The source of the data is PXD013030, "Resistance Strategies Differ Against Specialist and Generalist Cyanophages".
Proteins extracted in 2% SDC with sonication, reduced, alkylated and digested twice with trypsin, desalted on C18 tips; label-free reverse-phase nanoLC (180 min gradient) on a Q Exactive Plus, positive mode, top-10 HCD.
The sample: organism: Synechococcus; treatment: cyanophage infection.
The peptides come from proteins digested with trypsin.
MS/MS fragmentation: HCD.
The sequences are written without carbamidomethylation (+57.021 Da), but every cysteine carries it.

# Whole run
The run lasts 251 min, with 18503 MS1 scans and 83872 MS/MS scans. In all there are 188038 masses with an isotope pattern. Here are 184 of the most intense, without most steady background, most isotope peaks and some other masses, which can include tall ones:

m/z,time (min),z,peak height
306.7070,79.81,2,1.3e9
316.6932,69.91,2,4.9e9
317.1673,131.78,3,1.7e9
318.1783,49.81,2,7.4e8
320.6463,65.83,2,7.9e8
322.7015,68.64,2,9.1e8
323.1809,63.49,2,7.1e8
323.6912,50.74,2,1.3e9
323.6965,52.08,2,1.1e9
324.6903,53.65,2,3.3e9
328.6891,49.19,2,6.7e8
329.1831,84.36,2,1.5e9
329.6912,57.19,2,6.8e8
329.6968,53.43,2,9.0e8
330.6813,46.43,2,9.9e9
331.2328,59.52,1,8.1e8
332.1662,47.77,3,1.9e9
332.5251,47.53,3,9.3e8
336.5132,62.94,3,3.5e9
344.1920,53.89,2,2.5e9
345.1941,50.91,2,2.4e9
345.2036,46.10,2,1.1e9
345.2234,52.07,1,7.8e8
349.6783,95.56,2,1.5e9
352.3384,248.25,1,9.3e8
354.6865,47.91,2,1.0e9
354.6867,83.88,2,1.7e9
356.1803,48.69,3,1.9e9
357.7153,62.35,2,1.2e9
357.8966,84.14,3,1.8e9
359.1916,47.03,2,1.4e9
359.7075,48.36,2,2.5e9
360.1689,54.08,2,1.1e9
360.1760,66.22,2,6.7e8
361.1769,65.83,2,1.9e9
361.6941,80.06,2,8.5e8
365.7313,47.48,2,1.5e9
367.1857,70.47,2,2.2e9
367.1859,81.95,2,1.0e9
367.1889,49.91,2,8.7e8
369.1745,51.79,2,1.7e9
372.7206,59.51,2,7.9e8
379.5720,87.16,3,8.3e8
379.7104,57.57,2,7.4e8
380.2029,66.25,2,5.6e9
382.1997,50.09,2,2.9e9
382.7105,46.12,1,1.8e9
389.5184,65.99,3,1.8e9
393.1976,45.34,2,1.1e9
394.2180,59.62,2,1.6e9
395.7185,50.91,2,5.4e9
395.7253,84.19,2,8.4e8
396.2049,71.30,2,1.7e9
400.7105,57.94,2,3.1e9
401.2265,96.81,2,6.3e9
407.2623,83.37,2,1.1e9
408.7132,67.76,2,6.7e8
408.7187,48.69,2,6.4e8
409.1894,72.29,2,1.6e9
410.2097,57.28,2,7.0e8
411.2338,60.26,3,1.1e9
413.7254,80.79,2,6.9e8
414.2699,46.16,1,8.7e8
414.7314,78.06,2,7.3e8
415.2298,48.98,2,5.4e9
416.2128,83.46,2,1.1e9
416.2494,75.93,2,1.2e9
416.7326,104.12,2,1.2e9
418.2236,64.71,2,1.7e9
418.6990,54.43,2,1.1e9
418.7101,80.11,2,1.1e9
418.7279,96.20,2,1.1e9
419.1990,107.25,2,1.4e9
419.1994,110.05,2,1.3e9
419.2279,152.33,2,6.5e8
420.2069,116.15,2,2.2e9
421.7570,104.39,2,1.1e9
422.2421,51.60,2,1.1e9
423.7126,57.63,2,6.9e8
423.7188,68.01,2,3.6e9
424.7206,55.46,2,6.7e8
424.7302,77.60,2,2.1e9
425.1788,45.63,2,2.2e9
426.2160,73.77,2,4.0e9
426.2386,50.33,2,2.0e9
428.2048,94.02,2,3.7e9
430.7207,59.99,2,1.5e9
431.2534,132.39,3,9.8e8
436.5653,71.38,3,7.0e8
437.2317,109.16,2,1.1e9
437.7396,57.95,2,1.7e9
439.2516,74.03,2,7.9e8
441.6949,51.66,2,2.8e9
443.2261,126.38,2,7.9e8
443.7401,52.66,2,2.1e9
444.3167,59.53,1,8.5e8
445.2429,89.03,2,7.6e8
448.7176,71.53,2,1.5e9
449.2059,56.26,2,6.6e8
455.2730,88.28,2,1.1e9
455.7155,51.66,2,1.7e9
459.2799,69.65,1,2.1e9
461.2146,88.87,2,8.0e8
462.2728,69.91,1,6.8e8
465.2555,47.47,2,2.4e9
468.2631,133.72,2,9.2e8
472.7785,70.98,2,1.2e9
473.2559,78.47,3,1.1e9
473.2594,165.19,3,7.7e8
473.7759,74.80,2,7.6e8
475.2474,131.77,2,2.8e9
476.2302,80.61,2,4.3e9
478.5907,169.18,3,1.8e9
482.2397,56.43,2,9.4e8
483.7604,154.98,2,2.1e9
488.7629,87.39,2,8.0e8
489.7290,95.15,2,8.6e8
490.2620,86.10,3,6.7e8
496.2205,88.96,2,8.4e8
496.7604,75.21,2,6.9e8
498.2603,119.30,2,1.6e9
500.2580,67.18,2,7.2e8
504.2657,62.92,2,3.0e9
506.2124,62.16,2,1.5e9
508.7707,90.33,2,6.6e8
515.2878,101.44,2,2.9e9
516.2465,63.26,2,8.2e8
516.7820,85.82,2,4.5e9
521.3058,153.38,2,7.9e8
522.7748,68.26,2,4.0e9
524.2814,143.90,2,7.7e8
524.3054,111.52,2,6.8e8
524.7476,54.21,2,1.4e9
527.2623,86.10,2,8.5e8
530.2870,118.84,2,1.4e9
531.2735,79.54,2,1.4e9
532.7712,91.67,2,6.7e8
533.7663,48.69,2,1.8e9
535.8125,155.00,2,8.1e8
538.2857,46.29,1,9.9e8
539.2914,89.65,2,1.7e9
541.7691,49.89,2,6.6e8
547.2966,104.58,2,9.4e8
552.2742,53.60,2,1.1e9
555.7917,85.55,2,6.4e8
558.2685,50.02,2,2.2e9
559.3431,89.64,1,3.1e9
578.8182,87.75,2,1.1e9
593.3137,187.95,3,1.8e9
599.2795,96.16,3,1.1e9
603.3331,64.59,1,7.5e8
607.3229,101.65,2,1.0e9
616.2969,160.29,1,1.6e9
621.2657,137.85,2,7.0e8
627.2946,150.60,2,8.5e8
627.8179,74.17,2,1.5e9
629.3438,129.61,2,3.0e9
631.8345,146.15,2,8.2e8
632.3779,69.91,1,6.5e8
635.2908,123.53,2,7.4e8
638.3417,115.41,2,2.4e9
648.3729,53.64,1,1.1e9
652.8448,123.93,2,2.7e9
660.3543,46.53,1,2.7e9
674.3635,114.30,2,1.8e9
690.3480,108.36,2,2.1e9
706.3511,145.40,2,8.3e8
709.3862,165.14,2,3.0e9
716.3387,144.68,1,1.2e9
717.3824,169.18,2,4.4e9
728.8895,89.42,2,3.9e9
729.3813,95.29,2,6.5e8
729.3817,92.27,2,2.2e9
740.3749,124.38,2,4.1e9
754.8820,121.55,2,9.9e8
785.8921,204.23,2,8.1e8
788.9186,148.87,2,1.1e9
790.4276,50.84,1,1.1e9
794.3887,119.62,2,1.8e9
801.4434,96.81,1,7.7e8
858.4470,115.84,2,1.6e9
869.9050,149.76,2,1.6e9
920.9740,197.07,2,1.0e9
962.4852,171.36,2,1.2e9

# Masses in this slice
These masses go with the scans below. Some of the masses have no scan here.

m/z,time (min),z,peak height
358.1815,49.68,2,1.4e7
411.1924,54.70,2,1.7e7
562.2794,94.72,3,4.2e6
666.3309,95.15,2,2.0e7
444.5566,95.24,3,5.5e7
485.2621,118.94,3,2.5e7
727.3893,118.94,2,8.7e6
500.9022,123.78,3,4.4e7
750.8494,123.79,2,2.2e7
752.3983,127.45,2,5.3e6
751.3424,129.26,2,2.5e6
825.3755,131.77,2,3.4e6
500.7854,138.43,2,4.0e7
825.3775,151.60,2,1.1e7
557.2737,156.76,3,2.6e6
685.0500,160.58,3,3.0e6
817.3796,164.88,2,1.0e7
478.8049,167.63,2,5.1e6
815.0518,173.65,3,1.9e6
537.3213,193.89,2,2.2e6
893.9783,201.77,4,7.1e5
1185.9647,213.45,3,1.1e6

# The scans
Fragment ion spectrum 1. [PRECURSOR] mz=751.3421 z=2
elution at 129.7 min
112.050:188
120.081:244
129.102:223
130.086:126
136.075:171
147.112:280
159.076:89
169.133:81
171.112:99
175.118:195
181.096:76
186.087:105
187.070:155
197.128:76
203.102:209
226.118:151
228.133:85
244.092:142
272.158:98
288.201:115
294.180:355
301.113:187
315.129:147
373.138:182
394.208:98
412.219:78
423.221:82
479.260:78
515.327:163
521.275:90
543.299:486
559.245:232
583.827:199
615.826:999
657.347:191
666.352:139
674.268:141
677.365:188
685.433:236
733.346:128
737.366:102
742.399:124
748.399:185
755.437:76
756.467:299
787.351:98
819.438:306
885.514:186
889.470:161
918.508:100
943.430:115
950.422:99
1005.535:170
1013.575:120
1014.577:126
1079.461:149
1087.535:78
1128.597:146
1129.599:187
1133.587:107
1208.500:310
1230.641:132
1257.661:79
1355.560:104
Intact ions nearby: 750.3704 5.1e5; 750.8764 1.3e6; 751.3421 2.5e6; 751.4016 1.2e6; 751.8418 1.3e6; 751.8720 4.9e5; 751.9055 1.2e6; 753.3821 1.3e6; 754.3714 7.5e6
ID: TREGN[+0.9840]DLYEEFK
Confidence in the match: almost certain, 98%
Assigned peaks: 120.081 is immonium F | 129.102 is y(1)-H2O | 130.086 is y(1)-NH3 | 136.075 is immonium Y | 147.112 is y(1) | 294.180 is y(2) | 423.221 is y(3) | 559.245 is b(5) | 674.268 is b(6) | 787.351 is b(7) | 943.430 is y(7) | 950.422 is b(8) | 1079.461 is b(9) | 1208.500 is b(10) | 1355.560 is b(11)

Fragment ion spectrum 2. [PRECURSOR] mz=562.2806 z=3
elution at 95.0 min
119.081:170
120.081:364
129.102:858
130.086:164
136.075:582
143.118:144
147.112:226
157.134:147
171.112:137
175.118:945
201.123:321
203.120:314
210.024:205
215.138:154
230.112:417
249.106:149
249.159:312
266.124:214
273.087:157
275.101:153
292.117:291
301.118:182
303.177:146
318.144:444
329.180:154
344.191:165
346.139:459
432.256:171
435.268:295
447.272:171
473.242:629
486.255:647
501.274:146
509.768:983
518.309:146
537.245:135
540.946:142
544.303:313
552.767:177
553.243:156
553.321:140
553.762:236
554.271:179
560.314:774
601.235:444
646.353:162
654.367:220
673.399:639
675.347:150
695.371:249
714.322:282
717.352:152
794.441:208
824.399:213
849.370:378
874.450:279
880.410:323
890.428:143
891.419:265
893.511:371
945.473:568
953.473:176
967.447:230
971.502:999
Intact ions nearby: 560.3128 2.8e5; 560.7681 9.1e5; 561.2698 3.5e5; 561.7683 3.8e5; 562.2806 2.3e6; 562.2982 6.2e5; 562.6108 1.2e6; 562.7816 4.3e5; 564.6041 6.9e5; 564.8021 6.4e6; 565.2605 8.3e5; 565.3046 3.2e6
ID: HQSTM[+15.9949]IPGYTHLQR
Confidence in the match: almost certain, 99%
Assigned peaks: 136.075 is immonium Y | 175.118 is y(1) | 266.124 is b(2) | 292.117 is b(5)-H2O 2+ | 303.177 is y(2) | 318.144 is internal PGY | 486.255 is y(8) 2+ | 540.946 is p-CH4SO 3+ | 553.321 is y(4) | 601.235 is b(5) | 654.367 is y(5) | 714.322 is b(6) | 874.450 is y(7) | 971.502 is y(8)

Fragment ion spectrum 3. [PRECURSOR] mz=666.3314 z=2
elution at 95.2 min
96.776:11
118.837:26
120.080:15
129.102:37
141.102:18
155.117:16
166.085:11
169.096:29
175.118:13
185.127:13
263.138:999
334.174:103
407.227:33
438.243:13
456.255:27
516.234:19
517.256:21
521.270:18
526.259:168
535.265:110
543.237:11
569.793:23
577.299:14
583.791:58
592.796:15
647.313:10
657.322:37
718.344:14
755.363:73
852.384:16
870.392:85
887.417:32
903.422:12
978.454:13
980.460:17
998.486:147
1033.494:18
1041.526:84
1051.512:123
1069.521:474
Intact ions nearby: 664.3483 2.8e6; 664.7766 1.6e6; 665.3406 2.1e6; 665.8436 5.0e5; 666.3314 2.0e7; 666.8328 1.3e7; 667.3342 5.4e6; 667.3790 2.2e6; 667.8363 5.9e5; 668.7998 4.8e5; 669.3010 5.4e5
ID: EAVRPSDDKAPF
Confidence in the match: almost certain, 99%
Assigned peaks: 120.080 is immonium F | 141.102 is internal AP-CO | 166.085 is y(1) | 169.096 is internal AP | 263.138 is y(2) | 334.174 is y(3) | 438.243 is b(4)-H2O | 456.255 is b(4) | 526.259 is b(10)-H2O 2+ | 535.265 is b(10) 2+ | 543.237 is internal PSDDK | 577.299 is y(5) | 583.791 is b(11) 2+ | 657.322 is p-H2O 2+ | 755.363 is b(7) | 852.384 is b(8)-H2O | 870.392 is b(8) | 998.486 is b(9) | 1041.526 is a(10) | 1051.512 is b(10)-H2O | 1069.521 is b(10)

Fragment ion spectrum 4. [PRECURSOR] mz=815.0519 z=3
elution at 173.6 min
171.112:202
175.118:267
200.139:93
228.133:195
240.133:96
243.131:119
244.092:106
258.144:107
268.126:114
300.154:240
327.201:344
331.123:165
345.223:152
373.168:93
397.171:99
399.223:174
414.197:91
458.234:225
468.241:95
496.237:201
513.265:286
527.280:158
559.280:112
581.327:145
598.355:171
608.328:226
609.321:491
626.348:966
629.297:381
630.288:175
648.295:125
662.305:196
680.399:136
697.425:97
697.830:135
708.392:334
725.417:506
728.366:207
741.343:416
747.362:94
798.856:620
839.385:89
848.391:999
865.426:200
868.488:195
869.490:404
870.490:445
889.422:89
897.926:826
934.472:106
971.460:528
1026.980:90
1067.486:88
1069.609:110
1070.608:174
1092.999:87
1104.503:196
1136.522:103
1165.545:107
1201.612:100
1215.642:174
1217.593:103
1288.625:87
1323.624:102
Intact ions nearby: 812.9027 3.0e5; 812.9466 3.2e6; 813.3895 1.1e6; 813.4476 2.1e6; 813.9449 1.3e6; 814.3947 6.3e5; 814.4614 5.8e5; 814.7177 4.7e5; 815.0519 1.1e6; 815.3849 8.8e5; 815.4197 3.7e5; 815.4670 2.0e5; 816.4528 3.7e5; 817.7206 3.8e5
ID: GLSDQFVVDSAGTGGWHVGNPADR via the M+1 peak
Confidence in the match: almost certain, 99%
Assigned peaks: 171.112 is b(2) | 175.118 is y(1) | 240.133 is b(3)-H2O | 244.092 is internal DQ | 258.144 is b(3) | 331.123 is internal SDQ | 373.168 is b(4) | 458.234 is y(4) | 629.297 is y(6) | 630.288 is b(6)-H2O | 648.295 is b(6) | 662.305 is y(13) 2+ | 697.830 is y(14) 2+ | 728.366 is y(7) | 741.343 is y(15) 2+ | 747.362 is b(7) | 798.856 is y(16) 2+ | 839.385 is y(17)-H2O 2+ | 848.391 is y(17) 2+ | 865.426 is y(8) | 897.926 is y(18) 2+ | 971.460 is y(19) 2+ | 1026.980 is y(20)-NH3 2+ | 1092.999 is y(21) 2+ | 1136.522 is y(22) 2+ | 1165.545 is y(11) | 1323.624 is y(13)

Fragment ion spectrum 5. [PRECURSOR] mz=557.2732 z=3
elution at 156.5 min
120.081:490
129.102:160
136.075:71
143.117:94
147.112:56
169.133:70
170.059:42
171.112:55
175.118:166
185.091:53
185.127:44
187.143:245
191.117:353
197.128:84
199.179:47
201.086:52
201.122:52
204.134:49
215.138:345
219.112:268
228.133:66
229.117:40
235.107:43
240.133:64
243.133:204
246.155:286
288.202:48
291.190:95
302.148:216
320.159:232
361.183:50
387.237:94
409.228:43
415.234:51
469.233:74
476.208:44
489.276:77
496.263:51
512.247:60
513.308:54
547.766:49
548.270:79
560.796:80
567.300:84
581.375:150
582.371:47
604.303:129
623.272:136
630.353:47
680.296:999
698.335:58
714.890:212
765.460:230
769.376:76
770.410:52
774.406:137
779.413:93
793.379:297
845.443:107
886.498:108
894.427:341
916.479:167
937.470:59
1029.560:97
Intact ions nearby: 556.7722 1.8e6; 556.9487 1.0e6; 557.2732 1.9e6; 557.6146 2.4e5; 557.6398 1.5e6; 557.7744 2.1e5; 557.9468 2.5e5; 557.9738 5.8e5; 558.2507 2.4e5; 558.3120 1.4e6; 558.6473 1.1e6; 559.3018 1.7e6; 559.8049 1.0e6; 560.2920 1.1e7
ID: FDQLIDPAAMASPHR via the M+1 peak
Confidence in the match: more likely than not, 70%
Could also be: FDQ[+0.9840]LIDPAAMASPHR [less likely, 15%]
A deamidated peptide is hard to tell from a heavier isotope of the unmodified one.
Assigned peaks for the leading candidate: 120.081 is immonium F | 175.118 is y(1) | 235.107 is a(2) | 409.228 is y(3) | 469.233 is y(9) 2+ | 496.263 is y(4) | 567.300 is y(5) | 698.335 is y(6) | 769.376 is y(7) | 937.470 is y(9)

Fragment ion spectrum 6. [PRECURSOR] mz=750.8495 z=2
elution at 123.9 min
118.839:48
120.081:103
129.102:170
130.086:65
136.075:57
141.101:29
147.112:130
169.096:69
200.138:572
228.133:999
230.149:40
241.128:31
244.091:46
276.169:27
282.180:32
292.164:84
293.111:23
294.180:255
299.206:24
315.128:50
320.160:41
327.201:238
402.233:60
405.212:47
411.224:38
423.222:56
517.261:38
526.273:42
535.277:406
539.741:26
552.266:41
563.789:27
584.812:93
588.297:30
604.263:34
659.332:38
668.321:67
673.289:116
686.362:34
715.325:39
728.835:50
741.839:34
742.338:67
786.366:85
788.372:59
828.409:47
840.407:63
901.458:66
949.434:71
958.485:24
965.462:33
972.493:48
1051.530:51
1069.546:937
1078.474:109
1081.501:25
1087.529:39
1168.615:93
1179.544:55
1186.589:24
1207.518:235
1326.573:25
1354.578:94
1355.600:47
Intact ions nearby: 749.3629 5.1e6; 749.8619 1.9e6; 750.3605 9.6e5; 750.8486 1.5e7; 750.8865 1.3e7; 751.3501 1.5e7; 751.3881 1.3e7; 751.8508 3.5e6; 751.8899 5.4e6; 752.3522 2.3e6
Against scan 1, this peptide measures about 0.99 Da lighter. Shared peaks include that scan's y(1), y(2) and y(3). Shifted by that mass: that scan's b(6) to 673.289, b(7) to 786.366, b(8) to 949.434, b(9) to 1078.474, b(10) to 1207.518.
ID: TREGNDLYEEFK
Confidence in the match: almost certain, 99%
Assigned peaks: 120.081 is immonium F | 129.102 is y(1)-H2O | 130.086 is y(1)-NH3 | 136.075 is immonium Y | 147.112 is y(1) | 241.128 is b(2)-NH3 | 276.169 is y(2)-H2O | 294.180 is y(2) | 405.212 is y(3)-H2O | 423.222 is y(3) | 539.741 is b(9) 2+ | 552.266 is y(4) | 604.263 is b(10) 2+ | 673.289 is b(6) | 715.325 is y(5) | 741.839 is p-H2O 2+ | 742.338 is p-NH3 2+ | 786.366 is b(7) | 828.409 is y(6) | 949.434 is b(8) | 1078.474 is b(9) | 1207.518 is b(10) | 1354.578 is b(11)

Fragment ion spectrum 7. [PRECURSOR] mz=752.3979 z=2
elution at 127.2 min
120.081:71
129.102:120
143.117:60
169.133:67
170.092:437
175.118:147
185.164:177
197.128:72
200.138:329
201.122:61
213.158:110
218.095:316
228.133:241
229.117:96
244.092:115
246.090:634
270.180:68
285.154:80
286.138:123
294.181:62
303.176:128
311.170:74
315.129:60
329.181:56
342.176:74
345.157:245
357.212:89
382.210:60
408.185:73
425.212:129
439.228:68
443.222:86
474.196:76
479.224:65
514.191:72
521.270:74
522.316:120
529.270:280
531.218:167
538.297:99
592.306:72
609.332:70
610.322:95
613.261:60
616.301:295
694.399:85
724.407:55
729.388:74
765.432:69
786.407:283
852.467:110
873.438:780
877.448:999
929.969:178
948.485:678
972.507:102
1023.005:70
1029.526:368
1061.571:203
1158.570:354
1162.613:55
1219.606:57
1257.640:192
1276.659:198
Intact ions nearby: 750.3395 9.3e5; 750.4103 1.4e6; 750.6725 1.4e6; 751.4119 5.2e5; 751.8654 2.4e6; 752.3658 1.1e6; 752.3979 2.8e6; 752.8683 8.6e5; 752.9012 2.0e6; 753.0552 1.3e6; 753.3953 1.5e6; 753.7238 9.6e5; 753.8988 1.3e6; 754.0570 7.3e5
ID: NLGGTIAPTGGYVAGR
Confidence in the match: almost certain, 99%
Assigned peaks: 175.118 is y(1) | 200.138 is a(2) | 228.133 is b(2) | 285.154 is b(3) | 303.176 is y(3) | 329.181 is internal LGGT | 342.176 is b(4) | 425.212 is b(5)-H2O | 439.228 is y(9) 2+ | 443.222 is b(5) | 538.297 is b(6)-H2O | 609.332 is b(7)-H2O | 610.322 is y(13) 2+ | 877.448 is y(9) | 948.485 is y(10) | 1061.571 is y(11) | 1162.613 is y(12) | 1276.659 is y(14)

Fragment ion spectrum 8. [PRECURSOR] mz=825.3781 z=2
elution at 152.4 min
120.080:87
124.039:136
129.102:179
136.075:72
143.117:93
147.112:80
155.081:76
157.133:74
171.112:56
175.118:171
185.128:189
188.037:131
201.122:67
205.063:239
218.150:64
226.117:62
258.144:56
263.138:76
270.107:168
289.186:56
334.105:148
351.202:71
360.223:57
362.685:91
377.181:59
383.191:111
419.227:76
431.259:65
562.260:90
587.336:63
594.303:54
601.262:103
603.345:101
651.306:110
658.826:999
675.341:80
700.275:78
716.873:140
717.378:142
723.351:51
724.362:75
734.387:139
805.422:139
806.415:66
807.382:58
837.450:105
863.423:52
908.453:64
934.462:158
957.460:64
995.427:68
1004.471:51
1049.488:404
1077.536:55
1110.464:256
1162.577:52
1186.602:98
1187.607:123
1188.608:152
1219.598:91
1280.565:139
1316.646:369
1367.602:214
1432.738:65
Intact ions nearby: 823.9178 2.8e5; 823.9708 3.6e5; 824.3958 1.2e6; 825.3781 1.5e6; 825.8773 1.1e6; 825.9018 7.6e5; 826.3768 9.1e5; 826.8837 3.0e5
ID: GM[+15.9949]EPGIDEAMTAAAAAK
Confidence in the match: almost certain, 99%
Assigned peaks: 129.102 is y(1)-H2O | 143.117 is internal GI-CO | 147.112 is y(1) | 155.081 is internal PG | 171.112 is internal GI | 201.122 is y(2)-NH3 | 205.063 is b(2) | 218.150 is y(2) | 270.107 is b(3)-CH4SO | 289.186 is y(3) | 334.105 is b(3) | 360.223 is y(4) | 383.191 is internal PGID | 431.259 is y(5) | 601.262 is b(6) | 603.345 is y(7) | 658.826 is y(14) 2+ | 723.351 is y(15) 2+ | 734.387 is y(8) | 805.422 is y(9) | 934.462 is y(10) | 1049.488 is y(11) | 1162.577 is y(12) | 1219.598 is y(13) | 1316.646 is y(14)

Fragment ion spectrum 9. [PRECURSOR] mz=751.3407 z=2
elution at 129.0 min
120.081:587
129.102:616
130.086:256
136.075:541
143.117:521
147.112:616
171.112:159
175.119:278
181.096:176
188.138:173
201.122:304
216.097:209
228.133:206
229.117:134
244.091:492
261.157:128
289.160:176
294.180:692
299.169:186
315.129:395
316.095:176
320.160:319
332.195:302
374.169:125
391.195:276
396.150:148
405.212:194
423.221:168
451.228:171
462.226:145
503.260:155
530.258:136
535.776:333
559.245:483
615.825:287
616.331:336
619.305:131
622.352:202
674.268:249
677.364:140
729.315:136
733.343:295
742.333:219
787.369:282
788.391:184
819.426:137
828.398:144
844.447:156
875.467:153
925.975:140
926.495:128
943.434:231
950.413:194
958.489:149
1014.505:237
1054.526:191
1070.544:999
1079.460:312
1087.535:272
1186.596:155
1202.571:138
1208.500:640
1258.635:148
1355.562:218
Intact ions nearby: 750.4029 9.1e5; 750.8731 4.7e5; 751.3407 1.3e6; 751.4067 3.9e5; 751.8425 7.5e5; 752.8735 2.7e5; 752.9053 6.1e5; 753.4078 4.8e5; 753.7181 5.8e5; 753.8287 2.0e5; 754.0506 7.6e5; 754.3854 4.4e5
Same precursor as scan 1. The peaks in common include scan 1's b(8), b(9), b(10), b(11), y(1), y(2), y(3) and y(7).
ID: TREGN[+0.9840]DLYEEFK
Confidence in the match: almost certain, 98%
Assigned peaks: 120.081 is immonium F | 129.102 is y(1)-H2O | 130.086 is y(1)-NH3 | 136.075 is immonium Y | 147.112 is y(1) | 294.180 is y(2) | 405.212 is y(3)-H2O | 423.221 is y(3) | 559.245 is b(5) | 674.268 is b(6) | 742.333 is p-H2O 2+ | 828.398 is y(6) | 943.434 is y(7) | 950.413 is b(8) | 1079.460 is b(9) | 1208.500 is b(10) | 1355.562 is b(11)

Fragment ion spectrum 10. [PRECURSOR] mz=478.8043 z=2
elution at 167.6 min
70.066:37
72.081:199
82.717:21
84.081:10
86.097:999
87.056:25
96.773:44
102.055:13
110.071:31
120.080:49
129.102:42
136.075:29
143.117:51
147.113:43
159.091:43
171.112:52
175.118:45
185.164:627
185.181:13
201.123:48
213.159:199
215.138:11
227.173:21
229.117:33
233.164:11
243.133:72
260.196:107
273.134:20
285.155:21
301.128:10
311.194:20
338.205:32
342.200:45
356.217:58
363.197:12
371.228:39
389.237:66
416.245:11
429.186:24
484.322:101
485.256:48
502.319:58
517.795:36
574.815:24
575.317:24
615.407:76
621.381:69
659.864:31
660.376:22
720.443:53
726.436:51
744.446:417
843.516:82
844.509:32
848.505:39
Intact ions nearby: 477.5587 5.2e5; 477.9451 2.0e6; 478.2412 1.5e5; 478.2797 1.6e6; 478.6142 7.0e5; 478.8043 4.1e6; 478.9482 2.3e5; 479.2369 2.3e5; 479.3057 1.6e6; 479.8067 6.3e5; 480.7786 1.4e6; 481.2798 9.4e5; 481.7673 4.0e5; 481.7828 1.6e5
ID: LVELIELK
Confidence in the match: almost certain, 98%
Assigned peaks: 72.081 is immonium V | 84.081 is immonium K-NH3 | 86.097 is immonium L/I | 102.055 is immonium E | 129.102 is y(1)-H2O | 147.113 is y(1) | 185.164 is a(2) | 201.123 is internal VE-CO | 213.159 is b(2) | 215.138 is internal EL-CO | 227.173 is internal LI | 229.117 is internal VE | 243.133 is internal EL | 260.196 is y(2) | 338.205 is internal ELI-H2O | 342.200 is b(3) | 356.217 is internal ELI | 371.228 is y(3)-H2O | 389.237 is y(3) | 485.256 is internal ELIE | 502.319 is y(4) | 615.407 is y(5) | 726.436 is y(6)-H2O | 744.446 is y(6) | 843.516 is y(7)

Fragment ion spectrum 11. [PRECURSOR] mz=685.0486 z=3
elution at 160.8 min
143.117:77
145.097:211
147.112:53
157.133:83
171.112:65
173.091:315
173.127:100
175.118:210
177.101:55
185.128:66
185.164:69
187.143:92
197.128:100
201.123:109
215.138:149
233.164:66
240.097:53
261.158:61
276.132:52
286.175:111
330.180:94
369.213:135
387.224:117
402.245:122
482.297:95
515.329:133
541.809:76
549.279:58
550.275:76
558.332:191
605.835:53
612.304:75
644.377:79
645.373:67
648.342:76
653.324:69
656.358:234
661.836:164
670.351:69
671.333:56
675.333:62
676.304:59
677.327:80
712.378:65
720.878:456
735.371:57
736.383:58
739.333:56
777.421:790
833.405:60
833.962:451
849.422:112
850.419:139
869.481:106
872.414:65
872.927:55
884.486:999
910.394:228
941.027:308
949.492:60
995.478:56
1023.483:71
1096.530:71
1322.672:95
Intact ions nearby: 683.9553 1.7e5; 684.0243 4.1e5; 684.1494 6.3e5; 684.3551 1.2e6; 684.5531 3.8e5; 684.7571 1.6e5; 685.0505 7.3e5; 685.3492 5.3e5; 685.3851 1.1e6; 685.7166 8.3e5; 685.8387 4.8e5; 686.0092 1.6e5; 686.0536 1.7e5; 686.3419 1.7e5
ID: TAITLLETQGRPVDAQALR
Confidence in the match: almost certain, 99%
Assigned peaks: 145.097 is a(2) | 157.133 is internal AI-CO | 173.091 is b(2) | 175.118 is y(1) | 185.128 is internal AI | 187.143 is internal IT-CO | 197.128 is internal PV | 215.138 is internal IT | 286.175 is b(3) | 369.213 is b(4)-H2O | 387.224 is b(4) | 482.297 is b(5)-H2O | 541.809 is y(10) 2+ | 558.332 is y(5) | 605.835 is y(11) 2+ | 656.358 is y(12) 2+ | 720.878 is y(13) 2+ | 777.421 is y(14) 2+ | 833.962 is y(15) 2+ | 869.481 is y(8) | 884.486 is y(16) 2+ | 941.027 is y(17) 2+

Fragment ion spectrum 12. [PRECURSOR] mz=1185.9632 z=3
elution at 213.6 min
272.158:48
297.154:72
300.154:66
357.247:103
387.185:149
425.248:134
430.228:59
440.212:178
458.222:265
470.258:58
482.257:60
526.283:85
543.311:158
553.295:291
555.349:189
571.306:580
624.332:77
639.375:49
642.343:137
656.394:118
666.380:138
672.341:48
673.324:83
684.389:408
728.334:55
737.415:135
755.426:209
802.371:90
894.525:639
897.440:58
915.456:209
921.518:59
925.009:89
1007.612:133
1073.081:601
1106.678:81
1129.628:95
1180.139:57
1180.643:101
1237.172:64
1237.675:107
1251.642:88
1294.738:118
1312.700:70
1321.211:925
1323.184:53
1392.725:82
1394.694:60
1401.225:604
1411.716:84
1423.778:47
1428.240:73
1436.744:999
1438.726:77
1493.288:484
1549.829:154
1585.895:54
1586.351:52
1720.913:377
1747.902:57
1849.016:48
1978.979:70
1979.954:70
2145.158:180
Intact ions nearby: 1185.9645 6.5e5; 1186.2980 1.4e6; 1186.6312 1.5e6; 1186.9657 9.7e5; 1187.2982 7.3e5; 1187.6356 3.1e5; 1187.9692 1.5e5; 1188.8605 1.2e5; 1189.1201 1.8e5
ID: TGLDALIACPANTLPAQKPEAEGMVIPIEPTPLK
Confidence in the match: almost certain, 99%
Assigned peaks: 272.158 is b(3) | 297.154 is internal PAQ | 300.154 is internal LDA | 357.247 is y(3) | 387.185 is b(4) | 425.248 is internal PAQK | 430.228 is a(5) | 440.212 is b(5)-H2O | 458.222 is b(5) | 543.311 is a(6) | 553.295 is b(6)-H2O | 555.349 is y(5) | 571.306 is b(6) | 656.394 is a(7) | 666.380 is b(7)-H2O | 684.389 is b(7) | 737.415 is b(8)-H2O | 755.426 is b(8) | 894.525 is y(8) | 897.440 is b(9)-H2O | 915.456 is b(9) | 925.009 is y(17) 2+ | 1007.612 is y(9) | 1073.081 is y(20) 2+ | 1106.678 is y(10) | 1129.628 is y(21) 2+ | 1180.139 is y(22) 2+ | 1180.643 is y(22) 2+ 13C | 1237.172 is y(23) 2+ | 1237.675 is y(23) 2+ 13C | 1294.738 is y(12) | 1312.700 is y(25)-NH3 2+ | 1321.211 is y(25) 2+ | 1392.725 is y(26)-NH3 2+ | 1394.694 is b(14)-NH3 | 1401.225 is y(26) 2+ | 1411.716 is b(14) | 1423.778 is y(13) | 1428.240 is b(28)-NH3 2+ | 1436.744 is b(28) 2+ | 1493.288 is y(28) 2+ | 1720.913 is y(16) | 1849.016 is y(17) | 2145.158 is y(20)

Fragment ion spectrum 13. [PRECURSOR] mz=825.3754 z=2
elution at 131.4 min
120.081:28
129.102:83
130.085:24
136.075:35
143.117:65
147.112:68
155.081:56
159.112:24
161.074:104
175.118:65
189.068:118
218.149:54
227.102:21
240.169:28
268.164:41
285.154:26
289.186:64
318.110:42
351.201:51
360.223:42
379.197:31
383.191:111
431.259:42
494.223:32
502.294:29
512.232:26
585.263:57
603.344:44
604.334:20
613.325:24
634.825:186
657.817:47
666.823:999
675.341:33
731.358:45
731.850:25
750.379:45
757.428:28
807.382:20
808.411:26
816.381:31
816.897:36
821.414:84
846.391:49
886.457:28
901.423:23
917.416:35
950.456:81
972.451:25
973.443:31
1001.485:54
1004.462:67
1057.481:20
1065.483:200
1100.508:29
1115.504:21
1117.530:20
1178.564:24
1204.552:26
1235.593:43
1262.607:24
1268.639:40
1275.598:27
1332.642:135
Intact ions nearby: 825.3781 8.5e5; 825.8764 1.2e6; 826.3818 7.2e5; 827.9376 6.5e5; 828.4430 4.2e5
The same precursor as scan 8, but 21 min earlier. A modification may sit on another residue here, which would move the fragments between the two sites. The peaks in common include scan 8's y(1), y(2), y(3), y(4), y(5) and y(7).
ID: GMEPGIDEAM[+15.9949]TAAAAAK
Confidence in the match: almost certain, 99%
Assigned peaks: 129.102 is y(1)-H2O | 130.085 is y(1)-NH3 | 147.112 is y(1) | 155.081 is internal PG | 161.074 is a(2) | 189.068 is b(2) | 218.149 is y(2) | 227.102 is internal EP | 268.164 is internal PGI | 285.154 is internal AAAA | 289.186 is y(3) | 318.110 is b(3) | 360.223 is y(4) | 383.191 is internal PGID | 431.259 is y(5) | 502.294 is y(6) | 512.232 is internal PGIDE | 585.263 is b(6) | 603.344 is y(7) | 634.825 is y(14)-CH4SO 2+ | 657.817 is y(14)-H2O 2+ | 666.823 is y(14) 2+ | 750.379 is y(8) | 821.414 is y(9) | 886.457 is y(10)-CH4SO | 950.456 is y(10) | 1001.485 is y(11)-CH4SO | 1065.483 is y(11) | 1178.564 is y(12) | 1235.593 is y(13) | 1268.639 is y(14)-CH4SO | 1332.642 is y(14)

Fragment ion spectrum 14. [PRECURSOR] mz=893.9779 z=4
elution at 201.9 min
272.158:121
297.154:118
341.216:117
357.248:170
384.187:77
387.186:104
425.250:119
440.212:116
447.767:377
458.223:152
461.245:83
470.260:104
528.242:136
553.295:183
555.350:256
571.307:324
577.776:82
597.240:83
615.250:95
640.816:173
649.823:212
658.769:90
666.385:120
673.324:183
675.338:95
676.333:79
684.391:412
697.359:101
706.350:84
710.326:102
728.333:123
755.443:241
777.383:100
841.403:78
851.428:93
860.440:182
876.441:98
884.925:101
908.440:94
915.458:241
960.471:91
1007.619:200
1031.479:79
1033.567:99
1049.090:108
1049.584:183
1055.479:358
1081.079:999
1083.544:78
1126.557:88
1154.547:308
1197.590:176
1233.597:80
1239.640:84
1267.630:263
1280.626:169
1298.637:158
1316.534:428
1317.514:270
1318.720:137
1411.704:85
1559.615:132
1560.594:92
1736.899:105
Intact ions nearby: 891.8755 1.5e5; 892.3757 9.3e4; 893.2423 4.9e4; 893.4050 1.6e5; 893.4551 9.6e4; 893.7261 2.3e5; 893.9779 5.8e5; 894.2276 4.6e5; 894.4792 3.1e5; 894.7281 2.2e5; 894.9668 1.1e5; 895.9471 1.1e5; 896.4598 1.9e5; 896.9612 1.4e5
ID: TGLDALIACPANTLPAQKPEAEGM[+15.9949]VIPIEPTPLK via the M+1 peak
Confidence in the match: highly likely, 95%
Assigned peaks: 272.158 is b(3) | 297.154 is internal PAQ | 357.248 is y(3) | 384.187 is internal PANT | 387.186 is b(4) | 425.250 is internal PAQK | 440.212 is b(5)-H2O | 447.767 is y(8) 2+ | 458.223 is b(5) | 553.295 is b(6)-H2O | 555.350 is y(5) | 571.307 is b(6) | 666.385 is b(7)-H2O | 684.391 is b(7) | 860.440 is y(16)-NH3 2+ | 915.458 is b(9) | 1007.619 is y(9) | 1081.079 is y(20) 2+ | 1083.544 is b(11) | 1197.590 is b(12) | 1233.597 is b(24) 2+ | 1280.626 is b(13)-H2O | 1298.637 is b(13) | 1736.899 is y(16)

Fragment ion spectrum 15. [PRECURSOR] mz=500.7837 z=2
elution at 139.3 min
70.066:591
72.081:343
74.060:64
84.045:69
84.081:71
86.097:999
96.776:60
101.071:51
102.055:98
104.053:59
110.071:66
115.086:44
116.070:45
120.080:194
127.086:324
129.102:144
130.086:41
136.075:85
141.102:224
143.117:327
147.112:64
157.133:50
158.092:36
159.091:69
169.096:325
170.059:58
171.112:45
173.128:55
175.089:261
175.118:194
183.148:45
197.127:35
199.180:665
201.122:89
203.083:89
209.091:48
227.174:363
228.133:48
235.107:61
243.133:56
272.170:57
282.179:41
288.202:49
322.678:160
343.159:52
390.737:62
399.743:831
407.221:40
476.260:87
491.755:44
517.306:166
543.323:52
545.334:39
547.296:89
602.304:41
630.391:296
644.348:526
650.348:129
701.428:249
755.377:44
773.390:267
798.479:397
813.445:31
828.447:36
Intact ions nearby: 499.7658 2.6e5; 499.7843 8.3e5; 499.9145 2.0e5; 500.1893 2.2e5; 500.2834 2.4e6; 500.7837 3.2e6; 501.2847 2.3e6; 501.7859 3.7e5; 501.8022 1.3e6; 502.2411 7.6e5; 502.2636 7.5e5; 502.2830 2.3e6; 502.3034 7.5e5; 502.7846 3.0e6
ID: AMPALTQLR
Confidence in the match: almost certain, 99%
Assigned peaks: 70.066 is immonium P | 74.060 is immonium T | 84.045 is immonium Q-NH3 | 86.097 is immonium L/I | 101.071 is immonium Q | 104.053 is immonium M | 141.102 is internal PA-CO | 158.092 is y(1)-NH3 | 169.096 is internal PA | 175.089 is a(2) | 175.118 is y(1) | 203.083 is b(2) | 282.179 is internal PAL | 288.202 is y(2) | 390.737 is y(7)-H2O 2+ | 399.743 is y(7) 2+ | 517.306 is y(4) | 630.391 is y(5) | 701.428 is y(6) | 798.479 is y(7)
Apparently also in the isolation window: LIEPAGFRP [z=2] - 116.070 is y(1) | 227.174 is b(2) | 272.170 is y(2) | 476.260 is y(4) | 547.296 is y(5) | 644.348 is y(6) | 773.390 is y(7)

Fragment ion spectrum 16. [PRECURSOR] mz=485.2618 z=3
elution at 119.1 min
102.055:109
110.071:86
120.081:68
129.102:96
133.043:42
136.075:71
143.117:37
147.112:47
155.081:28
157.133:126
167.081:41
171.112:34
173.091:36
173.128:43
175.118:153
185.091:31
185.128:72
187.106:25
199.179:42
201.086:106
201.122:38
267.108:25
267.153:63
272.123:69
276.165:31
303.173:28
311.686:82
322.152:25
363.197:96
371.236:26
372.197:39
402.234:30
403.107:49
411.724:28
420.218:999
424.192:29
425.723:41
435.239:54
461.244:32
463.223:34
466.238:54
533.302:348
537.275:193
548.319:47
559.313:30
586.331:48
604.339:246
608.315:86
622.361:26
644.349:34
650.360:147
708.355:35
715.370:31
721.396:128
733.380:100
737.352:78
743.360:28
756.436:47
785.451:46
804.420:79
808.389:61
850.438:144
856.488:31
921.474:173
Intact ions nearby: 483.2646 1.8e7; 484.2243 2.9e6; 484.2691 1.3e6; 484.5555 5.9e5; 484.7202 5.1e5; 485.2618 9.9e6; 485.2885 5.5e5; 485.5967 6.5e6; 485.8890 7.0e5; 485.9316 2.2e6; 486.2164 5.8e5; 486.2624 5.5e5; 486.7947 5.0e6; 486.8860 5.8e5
ID: LSHQAIAEAIGSTR
Confidence in the match: almost certain, 99%
Assigned peaks: 102.055 is immonium E | 110.071 is immonium H | 143.117 is internal IG-CO | 157.133 is internal AI-CO | 171.112 is internal IG | 173.091 is internal AE-CO | 173.128 is a(2) | 175.118 is y(1) | 185.128 is internal AI | 201.086 is internal AE | 201.122 is b(2) | 267.153 is y(5) 2+ | 272.123 is internal AEA | 276.165 is y(2) | 363.197 is y(3) | 420.218 is y(4) | 424.192 is internal SHQA | 425.723 is b(8) 2+ | 461.244 is b(9) 2+ | 466.238 is b(4) | 533.302 is y(5) | 537.275 is b(5) | 586.331 is y(6)-H2O | 604.339 is y(6) | 622.361 is a(6) | 650.360 is b(6) | 715.370 is y(7)-H2O | 721.396 is b(7) | 733.380 is y(7) | 804.420 is y(8) | 850.438 is b(8) | 921.474 is b(9)

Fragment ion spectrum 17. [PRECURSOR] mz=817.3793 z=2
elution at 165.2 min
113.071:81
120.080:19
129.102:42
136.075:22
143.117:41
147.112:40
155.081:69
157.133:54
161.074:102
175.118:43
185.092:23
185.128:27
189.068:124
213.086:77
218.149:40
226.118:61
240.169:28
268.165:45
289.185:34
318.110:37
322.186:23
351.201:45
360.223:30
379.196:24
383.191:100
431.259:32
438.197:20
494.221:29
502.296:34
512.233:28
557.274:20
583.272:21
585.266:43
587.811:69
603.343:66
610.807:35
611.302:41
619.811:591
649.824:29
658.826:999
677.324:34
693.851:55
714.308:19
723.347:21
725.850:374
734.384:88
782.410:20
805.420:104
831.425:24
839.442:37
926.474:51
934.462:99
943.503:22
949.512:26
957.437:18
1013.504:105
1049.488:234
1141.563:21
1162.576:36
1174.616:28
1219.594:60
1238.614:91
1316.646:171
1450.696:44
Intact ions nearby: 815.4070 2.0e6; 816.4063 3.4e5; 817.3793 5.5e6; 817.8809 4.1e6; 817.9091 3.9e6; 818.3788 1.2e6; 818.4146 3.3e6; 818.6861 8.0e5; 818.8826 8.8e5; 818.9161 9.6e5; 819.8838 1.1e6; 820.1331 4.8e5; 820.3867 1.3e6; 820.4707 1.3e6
Compared with scan 13, the neutral mass is about 15.99 Da lighter. The peaks in common include that scan's b(6), y(1), y(2), y(3), y(4), y(5), y(6) and y(7). Shifted by that mass: scan 13's y(8) to 734.384, y(9) to 805.420, y(10) to 934.462, y(11) to 1049.488, y(12) to 1162.576.
ID: GMEPGIDEAMTAAAAAK
Confidence in the match: almost certain, 99%
Assigned peaks: 129.102 is y(1)-H2O | 147.112 is y(1) | 155.081 is internal PG | 161.074 is a(2) | 189.068 is b(2) | 218.149 is y(2) | 268.165 is internal PGI | 289.185 is y(3) | 318.110 is b(3) | 360.223 is y(4) | 383.191 is internal PGID | 431.259 is y(5) | 502.296 is y(6) | 512.233 is internal PGIDE | 557.274 is a(6) | 583.272 is internal PGIDEA | 585.266 is b(6) | 603.343 is y(7) | 649.824 is y(14)-H2O 2+ | 658.826 is y(14) 2+ | 723.347 is y(15) 2+ | 734.384 is y(8) | 805.420 is y(9) | 934.462 is y(10) | 1049.488 is y(11) | 1162.576 is y(12) | 1219.594 is y(13) | 1316.646 is y(14)

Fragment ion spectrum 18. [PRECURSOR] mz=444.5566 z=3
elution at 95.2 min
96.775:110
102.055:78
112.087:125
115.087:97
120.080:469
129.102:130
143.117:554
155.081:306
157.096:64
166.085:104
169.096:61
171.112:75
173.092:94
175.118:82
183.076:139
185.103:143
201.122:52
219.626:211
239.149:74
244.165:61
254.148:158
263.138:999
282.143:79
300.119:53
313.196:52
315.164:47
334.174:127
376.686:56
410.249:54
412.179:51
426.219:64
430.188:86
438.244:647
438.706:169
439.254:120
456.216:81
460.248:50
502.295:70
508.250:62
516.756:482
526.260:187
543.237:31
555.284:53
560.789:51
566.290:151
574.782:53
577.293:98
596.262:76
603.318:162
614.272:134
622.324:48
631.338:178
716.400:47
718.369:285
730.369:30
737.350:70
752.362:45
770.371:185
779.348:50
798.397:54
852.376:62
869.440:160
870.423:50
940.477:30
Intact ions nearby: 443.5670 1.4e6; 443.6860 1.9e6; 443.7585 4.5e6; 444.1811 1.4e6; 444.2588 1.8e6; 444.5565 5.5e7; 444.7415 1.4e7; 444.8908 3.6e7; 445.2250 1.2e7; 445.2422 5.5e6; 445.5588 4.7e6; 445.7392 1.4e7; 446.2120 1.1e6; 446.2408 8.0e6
Same neutral mass as scan 3, at another charge and at about the same time. The peaks in common include scan 3's y(1), y(2), y(3) and y(5).
ID: EAVRPSDDKAPF
Confidence in the match: almost certain, 99%
Assigned peaks: 102.055 is a(1) | 112.087 is immonium R-NH3 | 120.080 is immonium F | 143.117 is internal AV-CO | 166.085 is y(1) | 169.096 is internal AP | 171.112 is internal AV | 173.092 is a(2) | 183.076 is b(2)-H2O | 219.626 is b(4)-H2O 2+ | 263.138 is y(2) | 282.143 is b(3)-H2O | 300.119 is internal PSD | 315.164 is internal DKA | 334.174 is y(3) | 430.188 is y(8)-NH3 2+ | 438.244 is b(4)-H2O | 438.706 is y(8) 2+ | 456.216 is internal RPSD | 516.756 is y(9) 2+ | 526.260 is b(10)-H2O 2+ | 543.237 is internal PSDDK | 566.290 is y(10) 2+ | 574.782 is b(11)-H2O 2+ | 577.293 is y(5) | 614.272 is internal PSDDKA | 622.324 is b(6)-H2O | 737.350 is b(7)-H2O | 779.348 is y(7) | 852.376 is b(8)-H2O

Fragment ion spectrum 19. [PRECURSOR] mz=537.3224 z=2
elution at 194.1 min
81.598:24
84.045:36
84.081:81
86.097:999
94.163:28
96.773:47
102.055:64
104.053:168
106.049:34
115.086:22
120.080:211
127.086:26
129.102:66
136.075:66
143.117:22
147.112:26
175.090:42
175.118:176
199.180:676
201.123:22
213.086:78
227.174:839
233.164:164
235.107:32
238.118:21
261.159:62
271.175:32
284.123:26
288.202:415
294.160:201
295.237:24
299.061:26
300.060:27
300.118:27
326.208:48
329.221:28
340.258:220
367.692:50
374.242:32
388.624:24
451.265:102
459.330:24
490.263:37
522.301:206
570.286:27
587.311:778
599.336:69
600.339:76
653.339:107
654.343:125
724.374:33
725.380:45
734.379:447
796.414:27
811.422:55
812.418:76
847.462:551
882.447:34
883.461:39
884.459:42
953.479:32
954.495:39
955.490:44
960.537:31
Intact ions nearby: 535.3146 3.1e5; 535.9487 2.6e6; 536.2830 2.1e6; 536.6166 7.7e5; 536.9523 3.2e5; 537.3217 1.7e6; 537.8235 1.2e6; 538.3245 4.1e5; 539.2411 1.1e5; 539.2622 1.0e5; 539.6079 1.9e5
ID: LLLFPSDLR
Confidence in the match: almost certain, 99%
Assigned peaks: 86.097 is immonium L/I | 120.080 is immonium F | 175.118 is y(1) | 199.180 is a(2) | 227.174 is b(2) | 233.164 is internal LF-CO | 261.159 is internal LF | 271.175 is y(2)-NH3 | 288.202 is y(2) | 294.160 is y(5) 2+ | 300.118 is internal PSD | 340.258 is b(3) | 367.692 is y(6) 2+ | 374.242 is internal LLF | 490.263 is y(4) | 570.286 is y(5)-NH3 | 587.311 is y(5) | 734.379 is y(6) | 847.462 is y(7) | 960.537 is y(8)
Apparently also in the isolation window: KLEDLPDAAMAYLR [z=3] - 451.265 is y(3) | 522.301 is y(4) | 599.336 is b(5) | 653.339 is y(5) | 724.374 is y(6) | 882.447 is b(8)

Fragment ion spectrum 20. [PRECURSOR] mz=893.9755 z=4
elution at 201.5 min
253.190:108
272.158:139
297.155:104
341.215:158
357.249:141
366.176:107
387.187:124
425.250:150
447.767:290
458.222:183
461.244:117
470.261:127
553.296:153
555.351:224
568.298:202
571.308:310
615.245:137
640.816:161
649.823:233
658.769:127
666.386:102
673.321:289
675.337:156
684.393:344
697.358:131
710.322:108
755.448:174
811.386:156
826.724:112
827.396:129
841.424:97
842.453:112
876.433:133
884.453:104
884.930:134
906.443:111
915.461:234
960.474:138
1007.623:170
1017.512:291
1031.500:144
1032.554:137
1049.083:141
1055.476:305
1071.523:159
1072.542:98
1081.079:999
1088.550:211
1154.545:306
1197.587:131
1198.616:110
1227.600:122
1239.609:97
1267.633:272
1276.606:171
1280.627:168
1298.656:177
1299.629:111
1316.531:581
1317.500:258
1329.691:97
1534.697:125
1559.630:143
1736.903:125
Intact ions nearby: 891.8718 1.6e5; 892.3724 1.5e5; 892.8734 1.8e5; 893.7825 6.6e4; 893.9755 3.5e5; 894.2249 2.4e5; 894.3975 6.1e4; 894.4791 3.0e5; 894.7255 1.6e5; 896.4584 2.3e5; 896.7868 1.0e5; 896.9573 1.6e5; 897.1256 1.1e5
ID: TGLDALIACPANTLPAQKPEAEGM[+15.9949]VIPIEPTPLK via the M+1 peak
Confidence in the match: highly likely, 85%
Assigned peaks: 272.158 is b(3) | 297.155 is internal PAQ | 357.249 is y(3) | 387.187 is b(4) | 425.250 is internal PAQK | 447.767 is y(8) 2+ | 458.222 is b(5) | 553.296 is b(6)-H2O | 555.351 is y(5) | 571.308 is b(6) | 666.386 is b(7)-H2O | 684.393 is b(7) | 915.461 is b(9) | 1007.623 is y(9) | 1032.554 is y(19) 2+ | 1049.083 is y(20)-CH4SO 2+ | 1081.079 is y(20) 2+ | 1197.587 is b(12) | 1280.627 is b(13)-H2O | 1298.656 is b(13) | 1736.903 is y(16)

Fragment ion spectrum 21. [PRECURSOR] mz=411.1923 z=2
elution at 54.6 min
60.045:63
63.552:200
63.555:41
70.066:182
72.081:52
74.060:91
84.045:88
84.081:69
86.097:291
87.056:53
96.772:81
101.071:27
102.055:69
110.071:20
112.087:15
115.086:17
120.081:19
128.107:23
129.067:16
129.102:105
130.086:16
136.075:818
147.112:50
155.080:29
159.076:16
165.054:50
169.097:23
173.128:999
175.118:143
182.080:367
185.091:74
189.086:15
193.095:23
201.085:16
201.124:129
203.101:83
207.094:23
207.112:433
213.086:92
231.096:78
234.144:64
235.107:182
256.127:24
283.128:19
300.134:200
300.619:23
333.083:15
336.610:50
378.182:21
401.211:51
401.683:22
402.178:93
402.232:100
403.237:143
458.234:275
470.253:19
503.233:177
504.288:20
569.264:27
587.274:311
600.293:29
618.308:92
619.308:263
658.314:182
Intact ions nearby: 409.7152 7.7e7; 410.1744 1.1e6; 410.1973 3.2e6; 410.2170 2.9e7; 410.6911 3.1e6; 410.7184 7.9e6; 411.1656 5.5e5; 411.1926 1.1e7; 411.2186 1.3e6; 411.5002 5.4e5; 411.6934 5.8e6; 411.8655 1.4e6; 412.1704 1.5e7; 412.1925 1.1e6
ID: YAEGPER
Confidence in the match: almost certain, 98%
Assigned peaks: 70.066 is immonium P | 84.045 is immonium E-H2O | 102.055 is immonium E | 112.087 is immonium R-NH3 | 136.075 is immonium Y | 175.118 is y(1) | 207.112 is a(2) | 235.107 is b(2) | 401.211 is y(3) | 458.234 is y(4) | 569.264 is y(5)-H2O | 587.274 is y(5) | 658.314 is y(6)

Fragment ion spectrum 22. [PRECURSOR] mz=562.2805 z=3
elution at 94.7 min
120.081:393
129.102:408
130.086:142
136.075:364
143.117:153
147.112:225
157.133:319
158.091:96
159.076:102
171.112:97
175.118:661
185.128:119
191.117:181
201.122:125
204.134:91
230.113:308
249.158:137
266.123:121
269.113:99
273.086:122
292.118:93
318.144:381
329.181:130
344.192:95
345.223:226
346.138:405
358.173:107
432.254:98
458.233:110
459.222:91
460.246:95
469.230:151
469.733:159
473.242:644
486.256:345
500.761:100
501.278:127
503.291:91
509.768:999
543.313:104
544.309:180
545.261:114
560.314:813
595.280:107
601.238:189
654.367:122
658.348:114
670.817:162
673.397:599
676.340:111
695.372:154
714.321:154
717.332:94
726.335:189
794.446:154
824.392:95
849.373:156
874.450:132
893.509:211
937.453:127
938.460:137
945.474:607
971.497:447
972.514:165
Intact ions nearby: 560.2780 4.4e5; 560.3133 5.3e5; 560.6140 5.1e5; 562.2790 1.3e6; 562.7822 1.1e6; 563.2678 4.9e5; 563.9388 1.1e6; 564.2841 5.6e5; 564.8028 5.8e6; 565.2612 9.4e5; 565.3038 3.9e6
Same precursor as scan 2 and at about the same time. Recurring here: that scan's b(2), b(5), b(6), y(1), y(5), y(7), y(8) and y(8) 2+.
ID: HQSTM[+15.9949]IPGYTHLQR
Confidence in the match: highly likely, 90%
Assigned peaks: 136.075 is immonium Y | 158.091 is y(1)-NH3 | 175.118 is y(1) | 266.123 is b(2) | 292.118 is b(5)-H2O 2+ | 486.256 is y(8) 2+ | 601.238 is b(5) | 654.367 is y(5) | 714.321 is b(6) | 874.450 is y(7) | 971.497 is y(8)

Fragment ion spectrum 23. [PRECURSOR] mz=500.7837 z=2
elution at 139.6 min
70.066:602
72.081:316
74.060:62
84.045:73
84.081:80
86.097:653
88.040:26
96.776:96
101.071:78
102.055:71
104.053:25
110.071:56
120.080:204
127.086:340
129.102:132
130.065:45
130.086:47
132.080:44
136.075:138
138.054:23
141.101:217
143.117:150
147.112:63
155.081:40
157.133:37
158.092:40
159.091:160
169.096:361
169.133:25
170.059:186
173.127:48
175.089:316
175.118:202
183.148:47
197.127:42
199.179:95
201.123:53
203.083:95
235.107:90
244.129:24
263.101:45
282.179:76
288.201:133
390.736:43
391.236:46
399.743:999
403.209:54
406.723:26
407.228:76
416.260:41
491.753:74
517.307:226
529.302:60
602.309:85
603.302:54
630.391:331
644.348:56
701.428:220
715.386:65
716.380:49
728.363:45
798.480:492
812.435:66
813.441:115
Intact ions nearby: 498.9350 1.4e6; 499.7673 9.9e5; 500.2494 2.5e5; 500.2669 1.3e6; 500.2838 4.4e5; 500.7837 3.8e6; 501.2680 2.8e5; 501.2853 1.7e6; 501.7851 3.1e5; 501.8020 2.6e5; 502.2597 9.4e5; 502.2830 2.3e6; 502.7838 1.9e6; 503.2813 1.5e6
Same precursor as scan 15 and at about the same time. Shared peaks include that scan's b(2), y(1), y(2), y(4), y(5), y(6), y(7) and y(7) 2+.
ID: AMPALTQLR
Confidence in the match: almost certain, 99%
Assigned peaks: 70.066 is immonium P | 74.060 is immonium T | 84.045 is immonium Q-NH3 | 86.097 is immonium L/I | 101.071 is immonium Q | 104.053 is immonium M | 141.101 is internal PA-CO | 158.092 is y(1)-NH3 | 169.096 is internal PA | 175.089 is a(2) | 175.118 is y(1) | 203.083 is b(2) | 282.179 is internal PAL | 288.201 is y(2) | 390.736 is y(7)-H2O 2+ | 399.743 is y(7) 2+ | 416.260 is y(3) | 517.307 is y(4) | 630.391 is y(5) | 701.428 is y(6) | 798.480 is y(7)

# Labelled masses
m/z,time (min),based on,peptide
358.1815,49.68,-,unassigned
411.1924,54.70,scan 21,YAEGPER
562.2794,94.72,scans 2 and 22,HQSTM[+15.9949]IPGYTHLQR
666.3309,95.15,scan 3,EAVRPSDDKAPF
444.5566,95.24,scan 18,EAVRPSDDKAPF
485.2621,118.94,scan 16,LSHQAIAEAIGSTR
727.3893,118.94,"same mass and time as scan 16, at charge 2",LSHQAIAEAIGSTR
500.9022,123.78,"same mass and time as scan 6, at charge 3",TREGNDLYEEFK
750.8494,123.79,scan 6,TREGNDLYEEFK
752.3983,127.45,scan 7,NLGGTIAPTGGYVAGR
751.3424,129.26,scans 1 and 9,TREGN[+0.9840]DLYEEFK
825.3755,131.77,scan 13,GMEPGIDEAM[+15.9949]TAAAAAK
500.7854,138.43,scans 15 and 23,AMPALTQLR
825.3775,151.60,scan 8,GM[+15.9949]EPGIDEAMTAAAAAK
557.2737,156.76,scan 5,FDQLIDPAAMASPHR via the M+1 peak (uncertain)
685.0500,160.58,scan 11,TAITLLETQGRPVDAQALR
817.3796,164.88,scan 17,GMEPGIDEAMTAAAAAK
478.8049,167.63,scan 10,LVELIELK
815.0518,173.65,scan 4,GLSDQFVVDSAGTGGWHVGNPADR via the M+1 peak
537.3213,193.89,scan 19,LLLFPSDLR
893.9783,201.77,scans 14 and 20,TGLDALIACPANTLPAQKPEAEGM[+15.9949]VIPIEPTPLK via the M+1 peak
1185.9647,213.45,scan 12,TGLDALIACPANTLPAQKPEAEGMVIPIEPTPLK